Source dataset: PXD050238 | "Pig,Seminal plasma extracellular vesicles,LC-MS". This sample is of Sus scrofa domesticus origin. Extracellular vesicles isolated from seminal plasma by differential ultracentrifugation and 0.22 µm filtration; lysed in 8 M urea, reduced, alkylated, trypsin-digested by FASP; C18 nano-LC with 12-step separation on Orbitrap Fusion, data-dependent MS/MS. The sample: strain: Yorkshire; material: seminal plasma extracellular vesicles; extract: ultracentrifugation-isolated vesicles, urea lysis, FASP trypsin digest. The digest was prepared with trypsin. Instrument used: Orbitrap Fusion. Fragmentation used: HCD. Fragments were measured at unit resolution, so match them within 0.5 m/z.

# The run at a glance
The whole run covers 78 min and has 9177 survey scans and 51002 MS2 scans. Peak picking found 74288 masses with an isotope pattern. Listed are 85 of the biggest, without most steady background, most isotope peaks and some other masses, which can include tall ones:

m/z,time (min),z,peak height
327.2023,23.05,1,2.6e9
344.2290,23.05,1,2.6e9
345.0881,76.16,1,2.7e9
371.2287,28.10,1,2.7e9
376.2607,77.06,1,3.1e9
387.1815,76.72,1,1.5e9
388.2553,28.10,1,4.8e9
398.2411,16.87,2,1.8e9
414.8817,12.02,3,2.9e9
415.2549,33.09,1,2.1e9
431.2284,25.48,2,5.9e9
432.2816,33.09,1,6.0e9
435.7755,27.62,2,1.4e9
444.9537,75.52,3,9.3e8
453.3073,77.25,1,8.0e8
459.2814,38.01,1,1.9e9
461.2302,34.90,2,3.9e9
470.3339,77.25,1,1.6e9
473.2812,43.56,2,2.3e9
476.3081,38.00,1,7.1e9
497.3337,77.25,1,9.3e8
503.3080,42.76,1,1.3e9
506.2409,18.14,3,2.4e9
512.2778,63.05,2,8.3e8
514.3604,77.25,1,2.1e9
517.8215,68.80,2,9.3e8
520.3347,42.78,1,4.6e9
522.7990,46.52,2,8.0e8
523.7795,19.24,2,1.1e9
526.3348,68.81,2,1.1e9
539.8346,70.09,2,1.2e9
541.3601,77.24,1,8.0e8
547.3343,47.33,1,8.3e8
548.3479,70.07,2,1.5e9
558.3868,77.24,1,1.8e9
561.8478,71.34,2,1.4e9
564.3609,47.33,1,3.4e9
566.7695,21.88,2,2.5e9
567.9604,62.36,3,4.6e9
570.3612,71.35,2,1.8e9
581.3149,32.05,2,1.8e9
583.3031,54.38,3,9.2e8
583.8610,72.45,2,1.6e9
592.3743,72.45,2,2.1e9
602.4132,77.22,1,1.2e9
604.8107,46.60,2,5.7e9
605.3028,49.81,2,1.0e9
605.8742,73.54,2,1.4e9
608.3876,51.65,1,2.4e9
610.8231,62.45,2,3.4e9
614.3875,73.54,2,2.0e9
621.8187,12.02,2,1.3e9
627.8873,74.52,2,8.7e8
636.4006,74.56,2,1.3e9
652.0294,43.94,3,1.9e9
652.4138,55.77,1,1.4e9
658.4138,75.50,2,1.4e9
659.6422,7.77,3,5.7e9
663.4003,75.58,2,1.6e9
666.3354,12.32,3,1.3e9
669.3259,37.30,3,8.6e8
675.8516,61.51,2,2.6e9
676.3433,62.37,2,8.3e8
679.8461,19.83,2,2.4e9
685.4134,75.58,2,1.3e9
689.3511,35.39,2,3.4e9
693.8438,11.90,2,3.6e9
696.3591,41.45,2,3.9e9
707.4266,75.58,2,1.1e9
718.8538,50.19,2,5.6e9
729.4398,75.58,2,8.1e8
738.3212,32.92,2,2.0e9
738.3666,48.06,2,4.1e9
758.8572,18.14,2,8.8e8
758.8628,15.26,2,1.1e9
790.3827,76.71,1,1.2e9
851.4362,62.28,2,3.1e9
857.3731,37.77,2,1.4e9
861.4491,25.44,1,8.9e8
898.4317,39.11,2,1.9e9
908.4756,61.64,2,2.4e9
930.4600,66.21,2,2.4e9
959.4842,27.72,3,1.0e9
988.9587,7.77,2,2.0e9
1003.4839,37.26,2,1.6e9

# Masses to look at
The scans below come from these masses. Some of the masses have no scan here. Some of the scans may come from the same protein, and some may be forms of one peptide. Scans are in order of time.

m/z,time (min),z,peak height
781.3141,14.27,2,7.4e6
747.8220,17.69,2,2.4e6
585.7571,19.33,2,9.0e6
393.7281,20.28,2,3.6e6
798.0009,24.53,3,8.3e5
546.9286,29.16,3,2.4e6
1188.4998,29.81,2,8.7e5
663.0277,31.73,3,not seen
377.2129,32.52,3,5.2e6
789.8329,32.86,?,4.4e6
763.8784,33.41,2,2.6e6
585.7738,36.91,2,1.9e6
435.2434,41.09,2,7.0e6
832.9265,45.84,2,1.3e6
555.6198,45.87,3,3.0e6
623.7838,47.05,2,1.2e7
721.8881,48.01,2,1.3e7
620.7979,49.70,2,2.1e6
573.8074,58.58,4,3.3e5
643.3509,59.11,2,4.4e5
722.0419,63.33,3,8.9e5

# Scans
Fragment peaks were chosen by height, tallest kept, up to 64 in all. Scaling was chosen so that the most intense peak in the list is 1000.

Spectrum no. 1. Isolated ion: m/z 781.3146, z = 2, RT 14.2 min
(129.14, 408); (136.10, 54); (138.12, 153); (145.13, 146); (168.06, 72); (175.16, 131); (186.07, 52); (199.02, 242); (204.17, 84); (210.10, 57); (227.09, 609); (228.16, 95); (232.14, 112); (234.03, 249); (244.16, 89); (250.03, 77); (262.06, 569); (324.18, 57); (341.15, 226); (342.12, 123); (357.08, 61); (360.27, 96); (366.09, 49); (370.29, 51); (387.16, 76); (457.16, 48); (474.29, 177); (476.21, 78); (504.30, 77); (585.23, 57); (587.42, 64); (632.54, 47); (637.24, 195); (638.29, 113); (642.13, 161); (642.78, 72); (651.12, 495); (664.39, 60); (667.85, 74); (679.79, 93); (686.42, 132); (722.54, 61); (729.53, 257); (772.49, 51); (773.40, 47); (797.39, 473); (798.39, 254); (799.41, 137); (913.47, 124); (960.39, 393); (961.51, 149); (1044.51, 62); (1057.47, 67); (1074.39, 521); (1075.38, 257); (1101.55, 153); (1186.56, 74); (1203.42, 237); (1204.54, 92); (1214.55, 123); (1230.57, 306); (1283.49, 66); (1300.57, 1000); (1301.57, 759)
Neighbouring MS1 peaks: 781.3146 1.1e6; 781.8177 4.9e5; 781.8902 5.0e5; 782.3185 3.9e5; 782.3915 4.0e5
Rank 1: TC[Carbamidomethyl]PENYC[Carbamidomethyl]YNQGR
Conf.: confident, 99%
Source protein: Mucin 4, cell surface associated (A0A4X1TNC5)
Peak identities: 1300.57 = y10 | 1301.57 = y10 M+1 | 262.06 = b2 | 1074.39 = y8 | 651.12 = y10^2 | 797.39 = y6 | 960.39 = y7 | 1075.38 = y8 M+1 | 798.39 = y6 M+1 | 234.03 = a2 | 1203.42 = y9 | 341.15 = b3-H2O | 637.24 = y5 | 474.29 = y4 | 961.51 = y7 M+1 | 175.16 = y1 | 232.14 = y2 | 360.27 = y3 | 1204.54 = y9 M+1 | 244.16 = b2-H2O | 1186.56 = y9-NH3 | 1057.47 = y8-NH3 | 1283.49 = y10-NH3 | 585.23 = b5-NH3 | 136.10 = imm Y | 772.49 = precursor-H2O^2 | 457.16 = y4-NH3

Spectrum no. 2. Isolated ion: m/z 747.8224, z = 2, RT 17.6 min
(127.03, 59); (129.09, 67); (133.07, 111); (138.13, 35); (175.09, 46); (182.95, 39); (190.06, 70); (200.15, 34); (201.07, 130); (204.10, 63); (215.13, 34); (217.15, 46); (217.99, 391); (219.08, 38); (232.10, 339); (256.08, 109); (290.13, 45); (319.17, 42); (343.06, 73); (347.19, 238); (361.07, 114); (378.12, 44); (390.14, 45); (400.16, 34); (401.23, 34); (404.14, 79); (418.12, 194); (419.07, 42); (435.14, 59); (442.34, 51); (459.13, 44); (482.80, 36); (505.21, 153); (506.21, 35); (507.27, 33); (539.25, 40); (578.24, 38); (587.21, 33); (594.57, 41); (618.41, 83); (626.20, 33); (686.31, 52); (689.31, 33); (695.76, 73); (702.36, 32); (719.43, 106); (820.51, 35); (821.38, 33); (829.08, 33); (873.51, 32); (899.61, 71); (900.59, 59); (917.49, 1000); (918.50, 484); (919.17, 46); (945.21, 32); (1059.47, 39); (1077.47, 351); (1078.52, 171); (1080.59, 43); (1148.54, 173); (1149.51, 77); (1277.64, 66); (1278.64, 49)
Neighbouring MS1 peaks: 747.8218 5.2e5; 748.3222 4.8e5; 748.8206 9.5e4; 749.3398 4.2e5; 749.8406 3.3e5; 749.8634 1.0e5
Rank 1: GC[Carbamidomethyl]EAC[Carbamidomethyl]PTTLTGDGR
Conf.: confident, 99%
Source protein: Mucin 4, cell surface associated (A0A4X1TNC5)
Peak identities: 917.49 = y9 | 918.50 = y9 M+1 | 217.99 = b2 | 1077.47 = y10 | 232.10 = y2 | 347.19 = y3 or b3 | 418.12 = b4 | 1148.54 = y11 | 1078.52 = y10 M+1 | 505.21 = y5 | 201.07 = b2-NH3 | 719.43 = y7 | 618.41 = y6 | 404.14 = y4 | 1149.51 = y11 M+1 | 190.06 = a2 | 1277.64 = y12 | 1278.64 = y12 M+1 | 175.09 = y1 | 390.14 = a4 | 419.07 = b4 M+1 | 319.17 = a3 | 539.25 = y10^2 | 1059.47 = y10-H2O | 578.24 = b5 | 820.51 = y8 | 506.21 = y5 M+1 | 215.13 = y2-NH3 | 200.15 = b2-H2O | 400.16 = b4-H2O | 702.36 = y7-NH3

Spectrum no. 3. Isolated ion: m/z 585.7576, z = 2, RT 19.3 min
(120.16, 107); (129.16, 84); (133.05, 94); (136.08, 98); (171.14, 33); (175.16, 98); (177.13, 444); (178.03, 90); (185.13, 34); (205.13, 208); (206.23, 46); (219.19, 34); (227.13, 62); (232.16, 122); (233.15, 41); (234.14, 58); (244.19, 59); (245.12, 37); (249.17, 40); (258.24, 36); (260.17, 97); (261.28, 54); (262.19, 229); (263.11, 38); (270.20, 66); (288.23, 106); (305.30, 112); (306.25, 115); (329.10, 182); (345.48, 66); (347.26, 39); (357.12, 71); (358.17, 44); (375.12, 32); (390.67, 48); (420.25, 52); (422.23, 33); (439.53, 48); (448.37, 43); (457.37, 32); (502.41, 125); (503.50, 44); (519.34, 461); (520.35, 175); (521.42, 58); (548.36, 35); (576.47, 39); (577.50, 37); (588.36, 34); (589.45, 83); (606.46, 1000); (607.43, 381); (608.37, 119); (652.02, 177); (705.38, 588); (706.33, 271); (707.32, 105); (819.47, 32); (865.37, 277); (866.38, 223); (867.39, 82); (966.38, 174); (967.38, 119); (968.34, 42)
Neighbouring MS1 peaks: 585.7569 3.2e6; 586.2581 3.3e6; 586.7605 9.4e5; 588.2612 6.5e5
Rank 1: GFTC[Carbamidomethyl]VSPC[Carbamidomethyl]SR
Conf.: confident, 99%
Source protein: Mucin 4, cell surface associated (A0A4X1TNC5)
Peak identities: 606.46 = y5 | 705.38 = y6 | 519.34 = y4 | 177.13 = a2 | 607.43 = y5 M+1 | 865.37 = y7 | 706.33 = y6 M+1 | 262.19 = y2 | 205.13 = b2 | 520.35 = y4 M+1 | 966.38 = y8 | 967.38 = y8 M+1 | 306.25 = b3 | 120.16 = imm F | 288.23 = b3-H2O | 175.16 = y1 | 244.19 = y2-H2O | 588.36 = y5-H2O | 422.23 = y3

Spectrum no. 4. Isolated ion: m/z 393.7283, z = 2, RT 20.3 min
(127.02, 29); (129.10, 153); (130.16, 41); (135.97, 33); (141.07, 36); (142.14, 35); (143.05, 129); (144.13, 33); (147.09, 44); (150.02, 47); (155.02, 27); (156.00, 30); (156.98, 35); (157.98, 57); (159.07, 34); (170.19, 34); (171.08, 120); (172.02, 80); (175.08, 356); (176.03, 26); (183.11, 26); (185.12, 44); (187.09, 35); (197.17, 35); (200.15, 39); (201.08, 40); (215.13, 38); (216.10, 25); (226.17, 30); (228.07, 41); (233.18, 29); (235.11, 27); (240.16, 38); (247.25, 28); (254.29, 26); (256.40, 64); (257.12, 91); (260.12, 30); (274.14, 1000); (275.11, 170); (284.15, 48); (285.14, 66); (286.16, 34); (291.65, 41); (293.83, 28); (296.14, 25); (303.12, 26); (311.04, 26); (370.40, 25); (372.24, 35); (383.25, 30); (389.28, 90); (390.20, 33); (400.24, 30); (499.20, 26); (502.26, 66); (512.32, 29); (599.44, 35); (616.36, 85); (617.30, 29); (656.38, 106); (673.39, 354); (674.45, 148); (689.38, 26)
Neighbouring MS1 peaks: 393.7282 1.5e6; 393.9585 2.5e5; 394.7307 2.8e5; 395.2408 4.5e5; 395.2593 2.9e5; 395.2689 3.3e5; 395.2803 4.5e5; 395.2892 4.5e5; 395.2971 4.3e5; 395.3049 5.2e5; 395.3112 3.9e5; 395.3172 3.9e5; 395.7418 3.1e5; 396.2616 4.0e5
Rank 1: LGNLDVR
Conf.: confident, 99%
Source protein: Mucin 4, cell surface associated (A0A4X1TNC5)
Peak identities: 274.14 = y2 | 175.08 = y1 | 673.39 = y6 | 674.45 = y6 M+1 | 143.05 = a2 | 171.08 = b2 | 656.38 = y6-NH3 | 257.12 = a3 or y2-NH3 | 389.28 = y3 | 616.36 = y5 | 502.26 = y4 | 285.14 = b3 | 390.20 = y3 M+1 | 617.30 = y5 M+1

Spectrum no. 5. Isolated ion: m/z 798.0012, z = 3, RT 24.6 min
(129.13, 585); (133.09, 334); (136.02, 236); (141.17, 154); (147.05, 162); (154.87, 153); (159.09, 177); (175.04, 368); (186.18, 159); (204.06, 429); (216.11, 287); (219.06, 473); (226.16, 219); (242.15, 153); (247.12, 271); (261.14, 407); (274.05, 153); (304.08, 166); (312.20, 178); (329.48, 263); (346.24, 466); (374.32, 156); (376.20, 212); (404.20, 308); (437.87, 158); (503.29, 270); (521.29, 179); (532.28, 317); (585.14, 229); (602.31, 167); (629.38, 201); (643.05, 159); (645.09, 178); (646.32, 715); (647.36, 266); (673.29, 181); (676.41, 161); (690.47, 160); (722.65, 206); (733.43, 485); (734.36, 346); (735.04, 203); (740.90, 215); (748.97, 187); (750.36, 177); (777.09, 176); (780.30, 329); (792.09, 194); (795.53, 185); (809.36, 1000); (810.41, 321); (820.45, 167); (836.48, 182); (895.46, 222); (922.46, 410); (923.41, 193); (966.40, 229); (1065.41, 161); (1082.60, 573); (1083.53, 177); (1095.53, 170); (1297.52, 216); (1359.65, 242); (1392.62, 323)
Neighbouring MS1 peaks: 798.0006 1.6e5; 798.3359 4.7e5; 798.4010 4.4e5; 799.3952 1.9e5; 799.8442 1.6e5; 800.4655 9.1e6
Rank 1: M[Oxidation]VVC[Carbamidomethyl]TC[Carbamidomethyl]QAESQC[Carbamidomethyl]LYNQNDR
Conf.: confident, 99%
Source protein: Mucin 4, cell surface associated (A0A4X1TNC5)
Peak identities: 809.36 = y6 | 646.32 = y5 | 1082.60 = y8 | 219.06 = a2 | 346.24 = b3 | 922.46 = y7 | 175.04 = y1 | 810.41 = y6 M+1 | 532.28 = y4 | 404.20 = y3 | 247.12 = b2 | 647.36 = y5 M+1 | 136.02 = imm Y | 966.40 = b8 | 895.46 = b7 | 1297.52 = y10 | 629.38 = y5-NH3 | 923.41 = y7 M+1 | 1083.53 = y8 M+1 | 1095.53 = b9

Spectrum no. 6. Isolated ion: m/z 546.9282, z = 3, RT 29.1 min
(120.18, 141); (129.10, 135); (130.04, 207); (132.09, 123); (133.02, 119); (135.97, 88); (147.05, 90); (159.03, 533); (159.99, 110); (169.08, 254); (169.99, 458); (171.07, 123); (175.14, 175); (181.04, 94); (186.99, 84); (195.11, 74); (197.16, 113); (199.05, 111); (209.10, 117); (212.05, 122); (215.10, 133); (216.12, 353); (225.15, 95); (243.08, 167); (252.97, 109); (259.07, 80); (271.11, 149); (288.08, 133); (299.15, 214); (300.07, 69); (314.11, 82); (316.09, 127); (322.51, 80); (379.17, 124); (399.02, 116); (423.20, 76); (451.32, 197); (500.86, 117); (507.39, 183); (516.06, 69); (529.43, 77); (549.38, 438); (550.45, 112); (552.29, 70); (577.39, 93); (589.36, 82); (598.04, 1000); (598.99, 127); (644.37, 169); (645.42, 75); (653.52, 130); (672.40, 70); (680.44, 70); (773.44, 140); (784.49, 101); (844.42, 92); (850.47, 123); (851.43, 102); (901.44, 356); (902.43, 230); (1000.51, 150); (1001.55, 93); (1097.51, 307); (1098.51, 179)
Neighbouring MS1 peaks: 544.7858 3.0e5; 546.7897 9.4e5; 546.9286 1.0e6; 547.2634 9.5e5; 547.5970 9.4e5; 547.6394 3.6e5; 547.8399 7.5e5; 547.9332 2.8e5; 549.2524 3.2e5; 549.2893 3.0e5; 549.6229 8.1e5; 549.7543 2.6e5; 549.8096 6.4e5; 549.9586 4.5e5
Rank 1: WEEPPVGAEHQGFR
Conf.: confident, 99%
Source protein: Solute carrier family 2, facilitated glucose transporter member 8 (SLC2A8, A0A480HHY7)
Peak identities: 598.04 = y11^2 | 159.03 = imm W | 549.38 = y10^2 | 901.44 = y8 | 1097.51 = y10 | 902.43 = y8 M+1 | 451.32 = y8^2 | 507.39 = y4 | 1098.51 = y10 M+1 | 175.14 = y1 | 644.37 = y5 | 1000.51 = y9 | 120.18 = imm F | 773.44 = y6 | 288.08 = a2 | 653.52 = y12-H2O^2 | 316.09 = b2 | 379.17 = y3 | 500.86 = y9^2 | 1001.55 = y9 M+1 | 844.42 = y7 | 423.20 = y7^2 | 645.42 = y5 M+1

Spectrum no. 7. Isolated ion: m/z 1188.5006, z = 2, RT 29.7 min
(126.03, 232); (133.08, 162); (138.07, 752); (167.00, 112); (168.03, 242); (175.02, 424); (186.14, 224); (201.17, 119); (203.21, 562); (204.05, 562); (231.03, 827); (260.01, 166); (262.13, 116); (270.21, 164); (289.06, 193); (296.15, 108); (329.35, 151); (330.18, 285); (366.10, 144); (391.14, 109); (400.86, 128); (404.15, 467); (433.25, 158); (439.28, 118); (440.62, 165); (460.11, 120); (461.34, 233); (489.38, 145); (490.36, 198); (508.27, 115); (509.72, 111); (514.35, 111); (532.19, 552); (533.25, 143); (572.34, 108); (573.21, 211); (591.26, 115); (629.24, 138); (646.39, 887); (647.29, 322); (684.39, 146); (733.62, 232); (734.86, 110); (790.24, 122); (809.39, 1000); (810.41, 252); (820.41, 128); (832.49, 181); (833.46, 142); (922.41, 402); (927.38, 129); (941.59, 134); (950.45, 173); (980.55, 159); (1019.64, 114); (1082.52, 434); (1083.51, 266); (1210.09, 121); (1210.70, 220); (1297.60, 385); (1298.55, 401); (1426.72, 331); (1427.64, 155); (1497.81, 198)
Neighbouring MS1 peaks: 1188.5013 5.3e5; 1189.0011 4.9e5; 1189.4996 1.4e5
Relative to scan 5, this peptide measures about 16.00 Da lighter. Recurring here: scan 5's y1, y3, y4, y5, y6, y7, y8 and y10. Moved by the same mass: that scan's b2 to 231.03, b3 to 330.18, b8 to 950.45.
Rank 1: MVVC[Carbamidomethyl]TC[Carbamidomethyl]QAESQC[Carbamidomethyl]LYNQNDR
Conf.: confident, 99%
Source protein: Mucin 4, cell surface associated (A0A4X1TNC5)
Peak identities: 809.39 = y6 | 646.39 = y5 | 231.03 = b2 | 203.21 = a2 | 532.19 = y4 | 404.15 = y3 | 1082.52 = y8 | 175.02 = y1 | 922.41 = y7 | 1297.60 = y10 | 1426.72 = y11 | 647.29 = y5 M+1 | 330.18 = b3 | 1083.51 = y8 M+1 | 810.41 = y6 M+1 | 1210.70 = y9 | 573.21 = b5-H2O | 490.36 = b4 | 1497.81 = y12 | 950.45 = b8 | 1427.64 = y11 M+1 | 533.25 = y4 M+1 | 629.24 = y5-NH3 | 591.26 = b5

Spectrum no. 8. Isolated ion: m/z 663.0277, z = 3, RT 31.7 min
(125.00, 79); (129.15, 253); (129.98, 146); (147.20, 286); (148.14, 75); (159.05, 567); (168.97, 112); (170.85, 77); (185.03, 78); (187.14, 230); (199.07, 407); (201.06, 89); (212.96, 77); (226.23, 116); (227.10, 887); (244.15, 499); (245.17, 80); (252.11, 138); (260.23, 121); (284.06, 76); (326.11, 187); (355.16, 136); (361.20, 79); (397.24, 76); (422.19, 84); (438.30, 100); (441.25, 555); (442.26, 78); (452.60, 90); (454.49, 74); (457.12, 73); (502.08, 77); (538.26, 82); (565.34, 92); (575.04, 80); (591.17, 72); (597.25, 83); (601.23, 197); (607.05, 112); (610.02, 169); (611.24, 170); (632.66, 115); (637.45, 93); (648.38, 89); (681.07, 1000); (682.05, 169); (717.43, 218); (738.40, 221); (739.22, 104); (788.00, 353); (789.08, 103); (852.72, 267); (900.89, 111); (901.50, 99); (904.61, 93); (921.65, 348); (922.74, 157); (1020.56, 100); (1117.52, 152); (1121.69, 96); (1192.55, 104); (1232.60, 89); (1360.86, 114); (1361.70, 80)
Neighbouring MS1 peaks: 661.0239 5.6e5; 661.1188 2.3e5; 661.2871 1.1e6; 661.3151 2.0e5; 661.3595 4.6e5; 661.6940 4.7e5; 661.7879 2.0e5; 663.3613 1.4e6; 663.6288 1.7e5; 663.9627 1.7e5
Rank 1: SVPEVDPAATVPRPQAQPK
Conf.: confident, 99%
Source protein: Target of myb1 like 2 membrane trafficking protein (TOM1L2, A0A4X1SV51)
Peak identities: 681.07 = y13^2 | 227.10 = y2-NH3 | 159.05 = a2 | 244.15 = y2 | 788.00 = y15^2 | 921.65 = y8 | 147.20 = y1 | 852.72 = y16^2 | 129.15 = y1-H2O | 187.14 = b2 | 738.40 = y14^2 | 601.23 = y17^3 | 922.74 = y8 M+1 | 355.16 = y3-NH3 | 226.23 = y2-H2O | 632.66 = y12^2 | 1360.86 = y13 | 900.89 = y17^2 | 1192.55 = y11 | 1020.56 = y9 | 1121.69 = y10 | 904.61 = y8-NH3 | 422.19 = y12^3 | 597.25 = y11^2 | 1361.70 = y13 M+1 | 502.08 = y9-H2O^2 | 284.06 = b3 | 454.49 = y13^3

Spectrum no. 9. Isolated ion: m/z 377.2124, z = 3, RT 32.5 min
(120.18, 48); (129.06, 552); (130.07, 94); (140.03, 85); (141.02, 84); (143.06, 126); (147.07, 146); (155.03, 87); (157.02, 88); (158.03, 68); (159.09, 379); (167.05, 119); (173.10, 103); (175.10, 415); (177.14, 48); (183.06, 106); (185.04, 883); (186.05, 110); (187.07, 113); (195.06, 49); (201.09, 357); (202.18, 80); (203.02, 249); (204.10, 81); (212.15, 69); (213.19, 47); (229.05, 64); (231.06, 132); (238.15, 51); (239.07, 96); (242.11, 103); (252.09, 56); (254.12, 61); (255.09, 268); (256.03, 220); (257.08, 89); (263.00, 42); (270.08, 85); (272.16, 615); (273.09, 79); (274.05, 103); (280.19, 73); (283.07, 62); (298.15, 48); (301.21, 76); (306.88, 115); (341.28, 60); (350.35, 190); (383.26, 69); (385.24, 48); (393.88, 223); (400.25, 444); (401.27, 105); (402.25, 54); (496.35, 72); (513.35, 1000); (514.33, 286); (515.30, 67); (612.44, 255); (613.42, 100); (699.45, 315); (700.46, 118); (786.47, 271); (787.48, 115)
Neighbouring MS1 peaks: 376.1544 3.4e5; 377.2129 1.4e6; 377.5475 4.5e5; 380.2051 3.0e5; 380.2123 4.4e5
Rank 1: DDLSSVLKPR
Conf.: confident, 99%
Source protein: Mucin 4, cell surface associated (A0A4X1TNC5)
Peak identities: 513.35 = y4 | 272.16 = y2 | 400.25 = y3 | 175.10 = y1 | 201.09 = y3^2 | 699.45 = y6 | 514.33 = y4 M+1 | 786.47 = y7 | 255.09 = y2-NH3 | 612.44 = y5 | 203.02 = a2 | 393.88 = y7^2 | 350.35 = y6^2 | 231.06 = b2 | 700.46 = y6 M+1 | 787.48 = y7 M+1 | 306.88 = y5^2 | 401.27 = y3 M+1 | 613.42 = y5 M+1 | 496.35 = y4-NH3 | 383.26 = y3-NH3 | 254.12 = y2-H2O | 341.28 = y6-H2O^2

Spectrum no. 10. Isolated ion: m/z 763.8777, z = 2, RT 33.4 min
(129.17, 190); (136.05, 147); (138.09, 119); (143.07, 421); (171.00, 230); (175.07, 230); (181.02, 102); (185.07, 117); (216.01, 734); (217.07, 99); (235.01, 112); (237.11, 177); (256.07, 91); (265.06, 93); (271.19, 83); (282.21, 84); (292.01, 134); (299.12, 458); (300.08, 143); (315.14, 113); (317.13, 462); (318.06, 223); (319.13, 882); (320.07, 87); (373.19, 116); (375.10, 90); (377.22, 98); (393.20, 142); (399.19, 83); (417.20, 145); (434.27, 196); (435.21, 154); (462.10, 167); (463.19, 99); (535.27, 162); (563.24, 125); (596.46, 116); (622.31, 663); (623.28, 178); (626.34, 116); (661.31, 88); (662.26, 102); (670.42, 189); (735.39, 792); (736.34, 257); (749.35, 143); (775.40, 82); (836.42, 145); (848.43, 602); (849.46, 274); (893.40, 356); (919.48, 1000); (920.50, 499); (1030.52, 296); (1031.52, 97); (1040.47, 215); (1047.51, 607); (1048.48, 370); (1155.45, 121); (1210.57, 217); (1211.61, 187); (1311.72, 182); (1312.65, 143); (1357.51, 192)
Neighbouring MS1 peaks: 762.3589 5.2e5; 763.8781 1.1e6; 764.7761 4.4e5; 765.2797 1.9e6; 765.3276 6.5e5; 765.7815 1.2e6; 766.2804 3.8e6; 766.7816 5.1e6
Rank 1: TNTYQAILSTDGSR
Conf.: confident, 99%
Source protein: Mucin 4, cell surface associated (A0A4X1TNC5)
Peak identities: 919.48 = y9 | 319.13 = y3 | 735.39 = y7 | 216.01 = b2 | 622.31 = y6 | 1047.51 = y10 | 848.43 = y8 | 920.50 = y9 M+1 | 317.13 = b3 | 299.12 = b3-H2O | 1048.48 = y10 M+1 | 1030.52 = y10-NH3 | 849.46 = y8 M+1 | 736.34 = y7 M+1 | 175.07 = y1 | 1210.57 = y11 | 434.27 = y4 | 1211.61 = y11 M+1 | 1311.72 = y12 | 623.28 = y6 M+1 | 462.10 = b4-H2O | 535.27 = y5 | 136.05 = imm Y | 417.20 = y4-NH3 | 1312.65 = y12 M+1 | 662.26 = b6-NH3 | 1031.52 = y10-NH3 M+1 | 661.31 = b6-H2O | 775.40 = b7-NH3

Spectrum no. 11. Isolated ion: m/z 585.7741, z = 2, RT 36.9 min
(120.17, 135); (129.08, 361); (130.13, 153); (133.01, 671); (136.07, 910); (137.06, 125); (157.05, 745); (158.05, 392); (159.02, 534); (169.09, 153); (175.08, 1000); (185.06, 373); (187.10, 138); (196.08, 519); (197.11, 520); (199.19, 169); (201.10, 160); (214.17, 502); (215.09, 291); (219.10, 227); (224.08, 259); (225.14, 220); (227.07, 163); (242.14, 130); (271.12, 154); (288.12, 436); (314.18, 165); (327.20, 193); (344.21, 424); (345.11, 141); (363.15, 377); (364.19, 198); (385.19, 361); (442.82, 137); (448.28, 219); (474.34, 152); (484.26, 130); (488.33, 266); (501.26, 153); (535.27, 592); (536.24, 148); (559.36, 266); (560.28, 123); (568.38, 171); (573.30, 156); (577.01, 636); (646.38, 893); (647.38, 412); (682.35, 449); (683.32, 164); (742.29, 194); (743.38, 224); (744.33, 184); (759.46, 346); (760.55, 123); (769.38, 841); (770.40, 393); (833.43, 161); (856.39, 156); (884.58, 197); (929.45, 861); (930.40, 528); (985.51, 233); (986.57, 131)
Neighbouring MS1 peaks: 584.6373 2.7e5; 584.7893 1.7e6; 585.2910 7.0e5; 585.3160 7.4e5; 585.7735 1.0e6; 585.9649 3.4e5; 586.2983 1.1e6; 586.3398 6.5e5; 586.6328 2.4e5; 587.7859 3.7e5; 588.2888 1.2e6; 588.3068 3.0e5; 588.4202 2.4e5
Rank 1: QLC[Carbamidomethyl]SFSSWR
Conf.: confident, 99%
Source protein: Mucin 4, cell surface associated (A0A4X1TNC5)
Peak identities: 175.08 = y1 | 929.45 = y7 | 769.38 = y6 | 157.05 = y1-H2O | 577.01 = precursor-H2O^2 | 535.27 = y4 | 159.02 = imm W | 930.40 = y7 M+1 | 214.17 = a2 | 682.35 = y5 | 770.40 = y6 M+1 | 385.19 = b3-NH3 or y6^2 | 224.08 = b2-H2O | 448.28 = y3 | 683.32 = y5 M+1 | 536.24 = y4 M+1 | 120.17 = imm F | 242.14 = b2

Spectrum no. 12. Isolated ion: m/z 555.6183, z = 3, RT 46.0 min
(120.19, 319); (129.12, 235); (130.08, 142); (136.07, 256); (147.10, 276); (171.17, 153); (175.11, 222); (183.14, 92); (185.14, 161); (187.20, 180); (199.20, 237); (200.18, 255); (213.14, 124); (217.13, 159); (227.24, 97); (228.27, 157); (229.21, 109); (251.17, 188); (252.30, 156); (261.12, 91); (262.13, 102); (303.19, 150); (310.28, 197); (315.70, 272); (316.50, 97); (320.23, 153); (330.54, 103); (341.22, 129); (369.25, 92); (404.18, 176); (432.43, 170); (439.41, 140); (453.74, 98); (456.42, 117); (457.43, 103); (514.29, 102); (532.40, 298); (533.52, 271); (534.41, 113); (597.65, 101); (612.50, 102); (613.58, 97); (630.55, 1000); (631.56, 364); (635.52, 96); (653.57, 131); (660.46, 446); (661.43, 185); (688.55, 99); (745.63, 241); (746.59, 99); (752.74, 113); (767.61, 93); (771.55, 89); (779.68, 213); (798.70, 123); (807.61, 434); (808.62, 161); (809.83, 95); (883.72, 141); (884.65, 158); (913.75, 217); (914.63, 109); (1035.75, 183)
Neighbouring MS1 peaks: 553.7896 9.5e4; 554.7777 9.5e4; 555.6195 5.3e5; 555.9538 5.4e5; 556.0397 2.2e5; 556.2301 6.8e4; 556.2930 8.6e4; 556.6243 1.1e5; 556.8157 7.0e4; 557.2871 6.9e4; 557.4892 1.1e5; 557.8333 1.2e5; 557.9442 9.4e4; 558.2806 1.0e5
Rank 1: YRPDQFLDPTSGLR
Conf.: confident, 99%
Source protein: Mucin 4, cell surface associated (A0A4X1TNC5)
Peak identities: 630.55 = y6 | 660.46 = b5 | 807.61 = b6 | 631.56 = y6 M+1 | 120.19 = imm F | 532.40 = b4 | 533.52 = y5 | 745.63 = y7 | 661.43 = b5 M+1 | 1035.75 = b8 | 432.43 = y4 | 808.62 = b6 M+1 | 534.41 = y5 M+1 | 612.50 = y6-H2O | 746.59 = y7 M+1

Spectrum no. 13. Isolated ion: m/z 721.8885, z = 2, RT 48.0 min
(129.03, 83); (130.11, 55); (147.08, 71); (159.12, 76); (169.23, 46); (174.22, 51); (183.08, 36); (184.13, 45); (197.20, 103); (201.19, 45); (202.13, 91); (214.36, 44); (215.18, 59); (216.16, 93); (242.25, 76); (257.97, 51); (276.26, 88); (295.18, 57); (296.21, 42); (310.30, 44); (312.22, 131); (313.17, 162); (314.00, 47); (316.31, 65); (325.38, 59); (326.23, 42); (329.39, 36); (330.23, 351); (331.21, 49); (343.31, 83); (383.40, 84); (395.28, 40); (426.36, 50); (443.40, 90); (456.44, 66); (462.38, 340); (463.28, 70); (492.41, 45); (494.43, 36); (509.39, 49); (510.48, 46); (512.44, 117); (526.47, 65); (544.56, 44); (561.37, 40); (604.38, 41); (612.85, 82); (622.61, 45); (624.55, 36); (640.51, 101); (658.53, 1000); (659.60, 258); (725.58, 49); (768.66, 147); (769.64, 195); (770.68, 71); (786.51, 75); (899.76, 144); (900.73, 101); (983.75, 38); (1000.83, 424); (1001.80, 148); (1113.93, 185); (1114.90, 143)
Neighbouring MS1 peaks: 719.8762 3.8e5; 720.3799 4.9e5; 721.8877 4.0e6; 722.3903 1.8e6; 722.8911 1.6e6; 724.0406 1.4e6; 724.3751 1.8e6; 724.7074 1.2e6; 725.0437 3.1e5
Rank 1: NSQLTLQPVWEK
Conf.: confident, 99%
Source protein: Mucin 4, cell surface associated (A0A4X1TNC5)
Peak identities: 658.53 = y5 | 1000.83 = y8 | 330.23 = b3 | 462.38 = y3 | 659.60 = y5 M+1 | 769.64 = y6-NH3 | 1113.93 = y9 | 313.17 = b3-NH3 | 1001.80 = y8 M+1 | 768.66 = y6-H2O or b7-NH3 | 899.76 = y7 | 1114.90 = y9 M+1 | 312.22 = b3-H2O | 900.73 = y7 M+1 | 640.51 = b6-NH3 or y5-H2O | 202.13 = b2 | 443.40 = b4 | 276.26 = y2 | 159.12 = imm W | 786.51 = y6 | 147.08 = y1 | 770.68 = y6-NH3 M+1 | 463.28 = y3 M+1 | 526.47 = b5-H2O | 174.22 = a2 | 426.36 = b4-NH3 | 184.13 = b2-H2O | 561.37 = y4 | 983.75 = y8-NH3

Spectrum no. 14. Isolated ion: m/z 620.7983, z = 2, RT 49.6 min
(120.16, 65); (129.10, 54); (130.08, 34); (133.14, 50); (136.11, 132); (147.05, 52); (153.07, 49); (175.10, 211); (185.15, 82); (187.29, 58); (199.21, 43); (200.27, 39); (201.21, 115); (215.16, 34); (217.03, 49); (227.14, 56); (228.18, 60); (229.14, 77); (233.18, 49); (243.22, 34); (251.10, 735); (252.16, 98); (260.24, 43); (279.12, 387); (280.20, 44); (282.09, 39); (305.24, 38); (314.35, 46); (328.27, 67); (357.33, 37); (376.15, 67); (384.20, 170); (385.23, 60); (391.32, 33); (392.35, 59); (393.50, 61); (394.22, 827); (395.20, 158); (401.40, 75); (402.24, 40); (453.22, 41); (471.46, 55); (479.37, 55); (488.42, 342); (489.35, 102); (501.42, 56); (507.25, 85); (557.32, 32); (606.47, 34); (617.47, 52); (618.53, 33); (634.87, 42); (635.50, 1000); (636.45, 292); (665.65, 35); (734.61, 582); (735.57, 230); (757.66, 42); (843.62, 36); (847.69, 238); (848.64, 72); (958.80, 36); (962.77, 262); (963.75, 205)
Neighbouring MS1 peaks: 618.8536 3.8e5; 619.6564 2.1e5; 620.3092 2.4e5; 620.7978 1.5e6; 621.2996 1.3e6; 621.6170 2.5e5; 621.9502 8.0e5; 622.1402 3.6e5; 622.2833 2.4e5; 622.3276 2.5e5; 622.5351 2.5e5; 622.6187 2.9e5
Rank 1: DYN[Deamidated]LVFSPER
Conf.: confident, 99%
Source protein: Mucin 4, cell surface associated (A0A4X1TNC5)
Peak identities: 635.50 = y5 | 394.22 = b3 | 251.10 = a2 | 734.61 = y6 | 279.12 = b2 | 488.42 = y4 | 636.45 = y5 M+1 | 962.77 = y8 | 847.69 = y7 | 175.10 = y1 | 963.75 = y8 M+1 | 384.20 = y3-NH3 | 395.20 = b3 M+1 | 136.11 = imm Y | 507.25 = b4 | 401.40 = y3 | 848.64 = y7 M+1 | 376.15 = b3-H2O | 120.16 = imm F | 385.23 = y3-NH3 M+1 | 479.37 = a4 | 471.46 = y4-NH3 | 617.47 = y5-H2O | 606.47 = b5

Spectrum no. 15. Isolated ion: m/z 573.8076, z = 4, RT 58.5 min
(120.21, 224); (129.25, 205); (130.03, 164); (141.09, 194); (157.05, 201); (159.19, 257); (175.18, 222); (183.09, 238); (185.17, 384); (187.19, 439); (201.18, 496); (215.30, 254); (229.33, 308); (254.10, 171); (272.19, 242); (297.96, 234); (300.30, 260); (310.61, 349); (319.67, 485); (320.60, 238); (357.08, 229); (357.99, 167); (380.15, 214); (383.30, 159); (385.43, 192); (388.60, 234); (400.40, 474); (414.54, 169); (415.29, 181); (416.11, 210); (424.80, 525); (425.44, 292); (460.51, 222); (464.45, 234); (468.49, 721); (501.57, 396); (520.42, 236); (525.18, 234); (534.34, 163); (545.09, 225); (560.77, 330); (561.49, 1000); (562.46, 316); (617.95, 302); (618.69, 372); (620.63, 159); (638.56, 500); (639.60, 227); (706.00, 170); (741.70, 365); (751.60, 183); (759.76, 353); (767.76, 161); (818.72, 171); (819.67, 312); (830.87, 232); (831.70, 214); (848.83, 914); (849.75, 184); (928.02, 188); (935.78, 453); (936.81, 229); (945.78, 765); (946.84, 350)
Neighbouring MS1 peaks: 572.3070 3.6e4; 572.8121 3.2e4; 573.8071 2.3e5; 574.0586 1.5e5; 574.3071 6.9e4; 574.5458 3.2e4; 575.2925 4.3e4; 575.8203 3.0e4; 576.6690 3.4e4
Rank 1: KGVEFPTADLDALSPIHTPQR
Conf.: confident, 99%
Source protein: Target of myb1 like 2 membrane trafficking protein (TOM1L2, A0A4X1SV51)
Peak identities: 561.49 = b5 | 848.83 = y7 | 945.78 = b9 | 468.49 = y8^2 | 638.56 = y5 | 400.40 = y3 | 935.78 = y8 | 501.57 = y4 | 759.76 = b7 | 946.84 = b9 M+1 | 560.77 = y10^2 | 562.46 = b5 M+1 | 617.95 = y11^2 | 525.18 = y9^2 | 830.87 = b8 or y7-H2O | 936.81 = y8 M+1 | 639.60 = y5 M+1 | 120.21 = imm F | 175.18 = y1 | 416.11 = b8^2 | 849.75 = y7 M+1 | 751.60 = y6 | 414.54 = b4 | 767.76 = y14^2 | 620.63 = y5-H2O

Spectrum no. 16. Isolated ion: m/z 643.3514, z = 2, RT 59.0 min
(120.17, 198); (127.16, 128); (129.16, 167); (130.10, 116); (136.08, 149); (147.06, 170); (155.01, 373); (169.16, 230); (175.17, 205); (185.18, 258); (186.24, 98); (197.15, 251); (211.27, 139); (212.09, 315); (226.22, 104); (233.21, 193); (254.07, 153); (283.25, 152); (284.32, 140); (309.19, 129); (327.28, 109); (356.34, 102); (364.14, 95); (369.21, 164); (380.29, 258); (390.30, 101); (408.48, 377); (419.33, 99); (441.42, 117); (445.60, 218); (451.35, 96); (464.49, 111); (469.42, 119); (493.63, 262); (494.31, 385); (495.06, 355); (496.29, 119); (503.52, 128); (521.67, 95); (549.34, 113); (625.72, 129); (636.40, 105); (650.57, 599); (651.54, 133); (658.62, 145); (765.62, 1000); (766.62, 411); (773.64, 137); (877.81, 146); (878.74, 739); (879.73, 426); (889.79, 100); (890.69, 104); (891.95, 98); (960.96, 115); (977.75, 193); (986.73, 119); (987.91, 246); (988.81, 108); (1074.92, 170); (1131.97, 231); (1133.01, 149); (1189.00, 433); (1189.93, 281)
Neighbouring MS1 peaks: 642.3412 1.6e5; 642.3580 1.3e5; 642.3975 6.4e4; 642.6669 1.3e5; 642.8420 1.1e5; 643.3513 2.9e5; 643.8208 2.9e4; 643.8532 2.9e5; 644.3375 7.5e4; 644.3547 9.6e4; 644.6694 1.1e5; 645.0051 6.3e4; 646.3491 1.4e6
Rank 1: PGGPVIDFLNTR
Conf.: confident, 99%
Source protein: Mucin 4, cell surface associated (A0A4X1TNC5)
Peak identities: 765.62 = y6 | 878.74 = y7 | 650.57 = y5 | 1189.00 = y11 | 879.73 = y7 M+1 | 766.62 = y6 M+1 | 408.48 = b5 | 155.01 = b2 | 212.09 = b3 | 1189.93 = y11 M+1 | 380.29 = a5 | 1131.97 = y10 | 175.17 = y1 | 120.17 = imm F | 977.75 = y8 | 1074.92 = y9 | 1133.01 = y10 M+1 | 651.54 = y5 M+1 | 309.19 = b4 | 503.52 = y4 | 127.16 = a2 | 636.40 = b7 | 390.30 = y3 or b5-H2O | 521.67 = b6

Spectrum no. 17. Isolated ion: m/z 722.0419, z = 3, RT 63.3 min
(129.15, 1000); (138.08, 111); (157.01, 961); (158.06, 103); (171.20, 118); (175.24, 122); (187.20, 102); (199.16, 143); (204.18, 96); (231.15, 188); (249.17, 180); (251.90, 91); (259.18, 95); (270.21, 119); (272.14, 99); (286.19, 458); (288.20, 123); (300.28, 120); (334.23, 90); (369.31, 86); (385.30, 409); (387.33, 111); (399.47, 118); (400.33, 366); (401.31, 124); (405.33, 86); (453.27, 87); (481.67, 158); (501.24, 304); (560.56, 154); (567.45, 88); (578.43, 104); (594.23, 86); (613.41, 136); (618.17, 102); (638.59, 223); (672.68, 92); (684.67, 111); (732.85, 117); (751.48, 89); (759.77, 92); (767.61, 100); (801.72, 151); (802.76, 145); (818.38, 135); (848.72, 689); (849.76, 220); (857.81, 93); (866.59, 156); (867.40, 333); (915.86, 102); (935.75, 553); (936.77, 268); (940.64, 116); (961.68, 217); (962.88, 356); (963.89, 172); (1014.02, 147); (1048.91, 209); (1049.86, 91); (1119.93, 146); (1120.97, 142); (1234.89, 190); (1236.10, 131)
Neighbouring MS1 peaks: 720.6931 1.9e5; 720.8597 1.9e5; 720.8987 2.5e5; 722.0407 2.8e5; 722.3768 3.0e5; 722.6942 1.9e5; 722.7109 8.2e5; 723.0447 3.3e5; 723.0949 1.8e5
Against scan 15, the neutral mass is about 128.10 Da lighter. The peaks in common include scan 15's y4, y5, y6, y7, y8, y10^2, y11^2 and y14^2. Moved by the same mass: scan 15's b4 to 286.19 (b3 here).
Rank 1: GVEFPTADLDALSPIHTPQR
Conf.: confident, 99%
Source protein: Target of myb1 like 2 membrane trafficking protein (TOM1L2, A0A4X1SV51)
Peak identities: 129.15 = a2 | 848.72 = y7 | 935.75 = y8 | 286.19 = b3 | 400.33 = y3 | 501.24 = y4 | 936.77 = y8 M+1 | 638.59 = y5 | 849.76 = y7 M+1 | 1048.91 = y9 | 1234.89 = y11 | 866.59 = y16^2 | 560.56 = y10^2 | 1119.93 = y10 | 818.38 = y15^2 | 401.31 = y3 M+1 | 175.24 = y1 | 578.43 = y16^3 | 618.17 = y11^2 | 767.61 = y14^2 | 1049.86 = y9 M+1 | 751.48 = y6

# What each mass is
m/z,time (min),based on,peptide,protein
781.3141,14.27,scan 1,TC[Carbamidomethyl]PENYC[Carbamidomethyl]YNQGR,"Mucin 4, cell surface associated (A0A4X1TNC5)"
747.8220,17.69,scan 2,GC[Carbamidomethyl]EAC[Carbamidomethyl]PTTLTGDGR,"Mucin 4, cell surface associated (A0A4X1TNC5)"
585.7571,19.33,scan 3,GFTC[Carbamidomethyl]VSPC[Carbamidomethyl]SR,"Mucin 4, cell surface associated (A0A4X1TNC5)"
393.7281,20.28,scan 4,LGNLDVR,"Mucin 4, cell surface associated (A0A4X1TNC5)"
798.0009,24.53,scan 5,M[Oxidation]VVC[Carbamidomethyl]TC[Carbamidomethyl]QAESQC[Carbamidomethyl]LYNQNDR,"Mucin 4, cell surface associated (A0A4X1TNC5)"
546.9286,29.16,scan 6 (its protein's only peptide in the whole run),WEEPPVGAEHQGFR,SLC2A8 (rests on one peptide)
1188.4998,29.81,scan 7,MVVC[Carbamidomethyl]TC[Carbamidomethyl]QAESQC[Carbamidomethyl]LYNQNDR,"Mucin 4, cell surface associated (A0A4X1TNC5)"
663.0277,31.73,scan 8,SVPEVDPAATVPRPQAQPK,TOM1L2
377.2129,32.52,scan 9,DDLSSVLKPR,"Mucin 4, cell surface associated (A0A4X1TNC5)"
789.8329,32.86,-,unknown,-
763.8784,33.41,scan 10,TNTYQAILSTDGSR,"Mucin 4, cell surface associated (A0A4X1TNC5)"
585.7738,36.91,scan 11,QLC[Carbamidomethyl]SFSSWR,"Mucin 4, cell surface associated (A0A4X1TNC5)"
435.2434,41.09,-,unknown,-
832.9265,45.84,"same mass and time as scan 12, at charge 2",YRPDQFLDPTSGLR,"Mucin 4, cell surface associated (A0A4X1TNC5)"
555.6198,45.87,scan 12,YRPDQFLDPTSGLR,"Mucin 4, cell surface associated (A0A4X1TNC5)"
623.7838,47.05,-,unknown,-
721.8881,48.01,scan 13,NSQLTLQPVWEK,"Mucin 4, cell surface associated (A0A4X1TNC5)"
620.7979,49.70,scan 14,DYN[Deamidated]LVFSPER,"Mucin 4, cell surface associated (A0A4X1TNC5)"
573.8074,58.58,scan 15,KGVEFPTADLDALSPIHTPQR,TOM1L2
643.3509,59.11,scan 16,PGGPVIDFLNTR,"Mucin 4, cell surface associated (A0A4X1TNC5)"
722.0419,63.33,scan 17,GVEFPTADLDALSPIHTPQR,TOM1L2

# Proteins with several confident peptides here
- Scans 1, 2, 3, 4, 5, 7, 9, 10, 11, 12, 13, 14 and 16: 12 peptides of Mucin 4, cell surface associated (A0A4X1TNC5). These scans cover residues 230-243, 280-305, 371-379, 784-812, 856-869, 884-895, 963-969, 1005-1016 and 1076-1095 of its 1180 residues.
- Scans 8, 15 and 17: 3 peptides of Target of myb1 like 2 membrane trafficking protein (TOM1L2, A0A4X1SV51). These scans cover residues 147-186 of its 746 residues.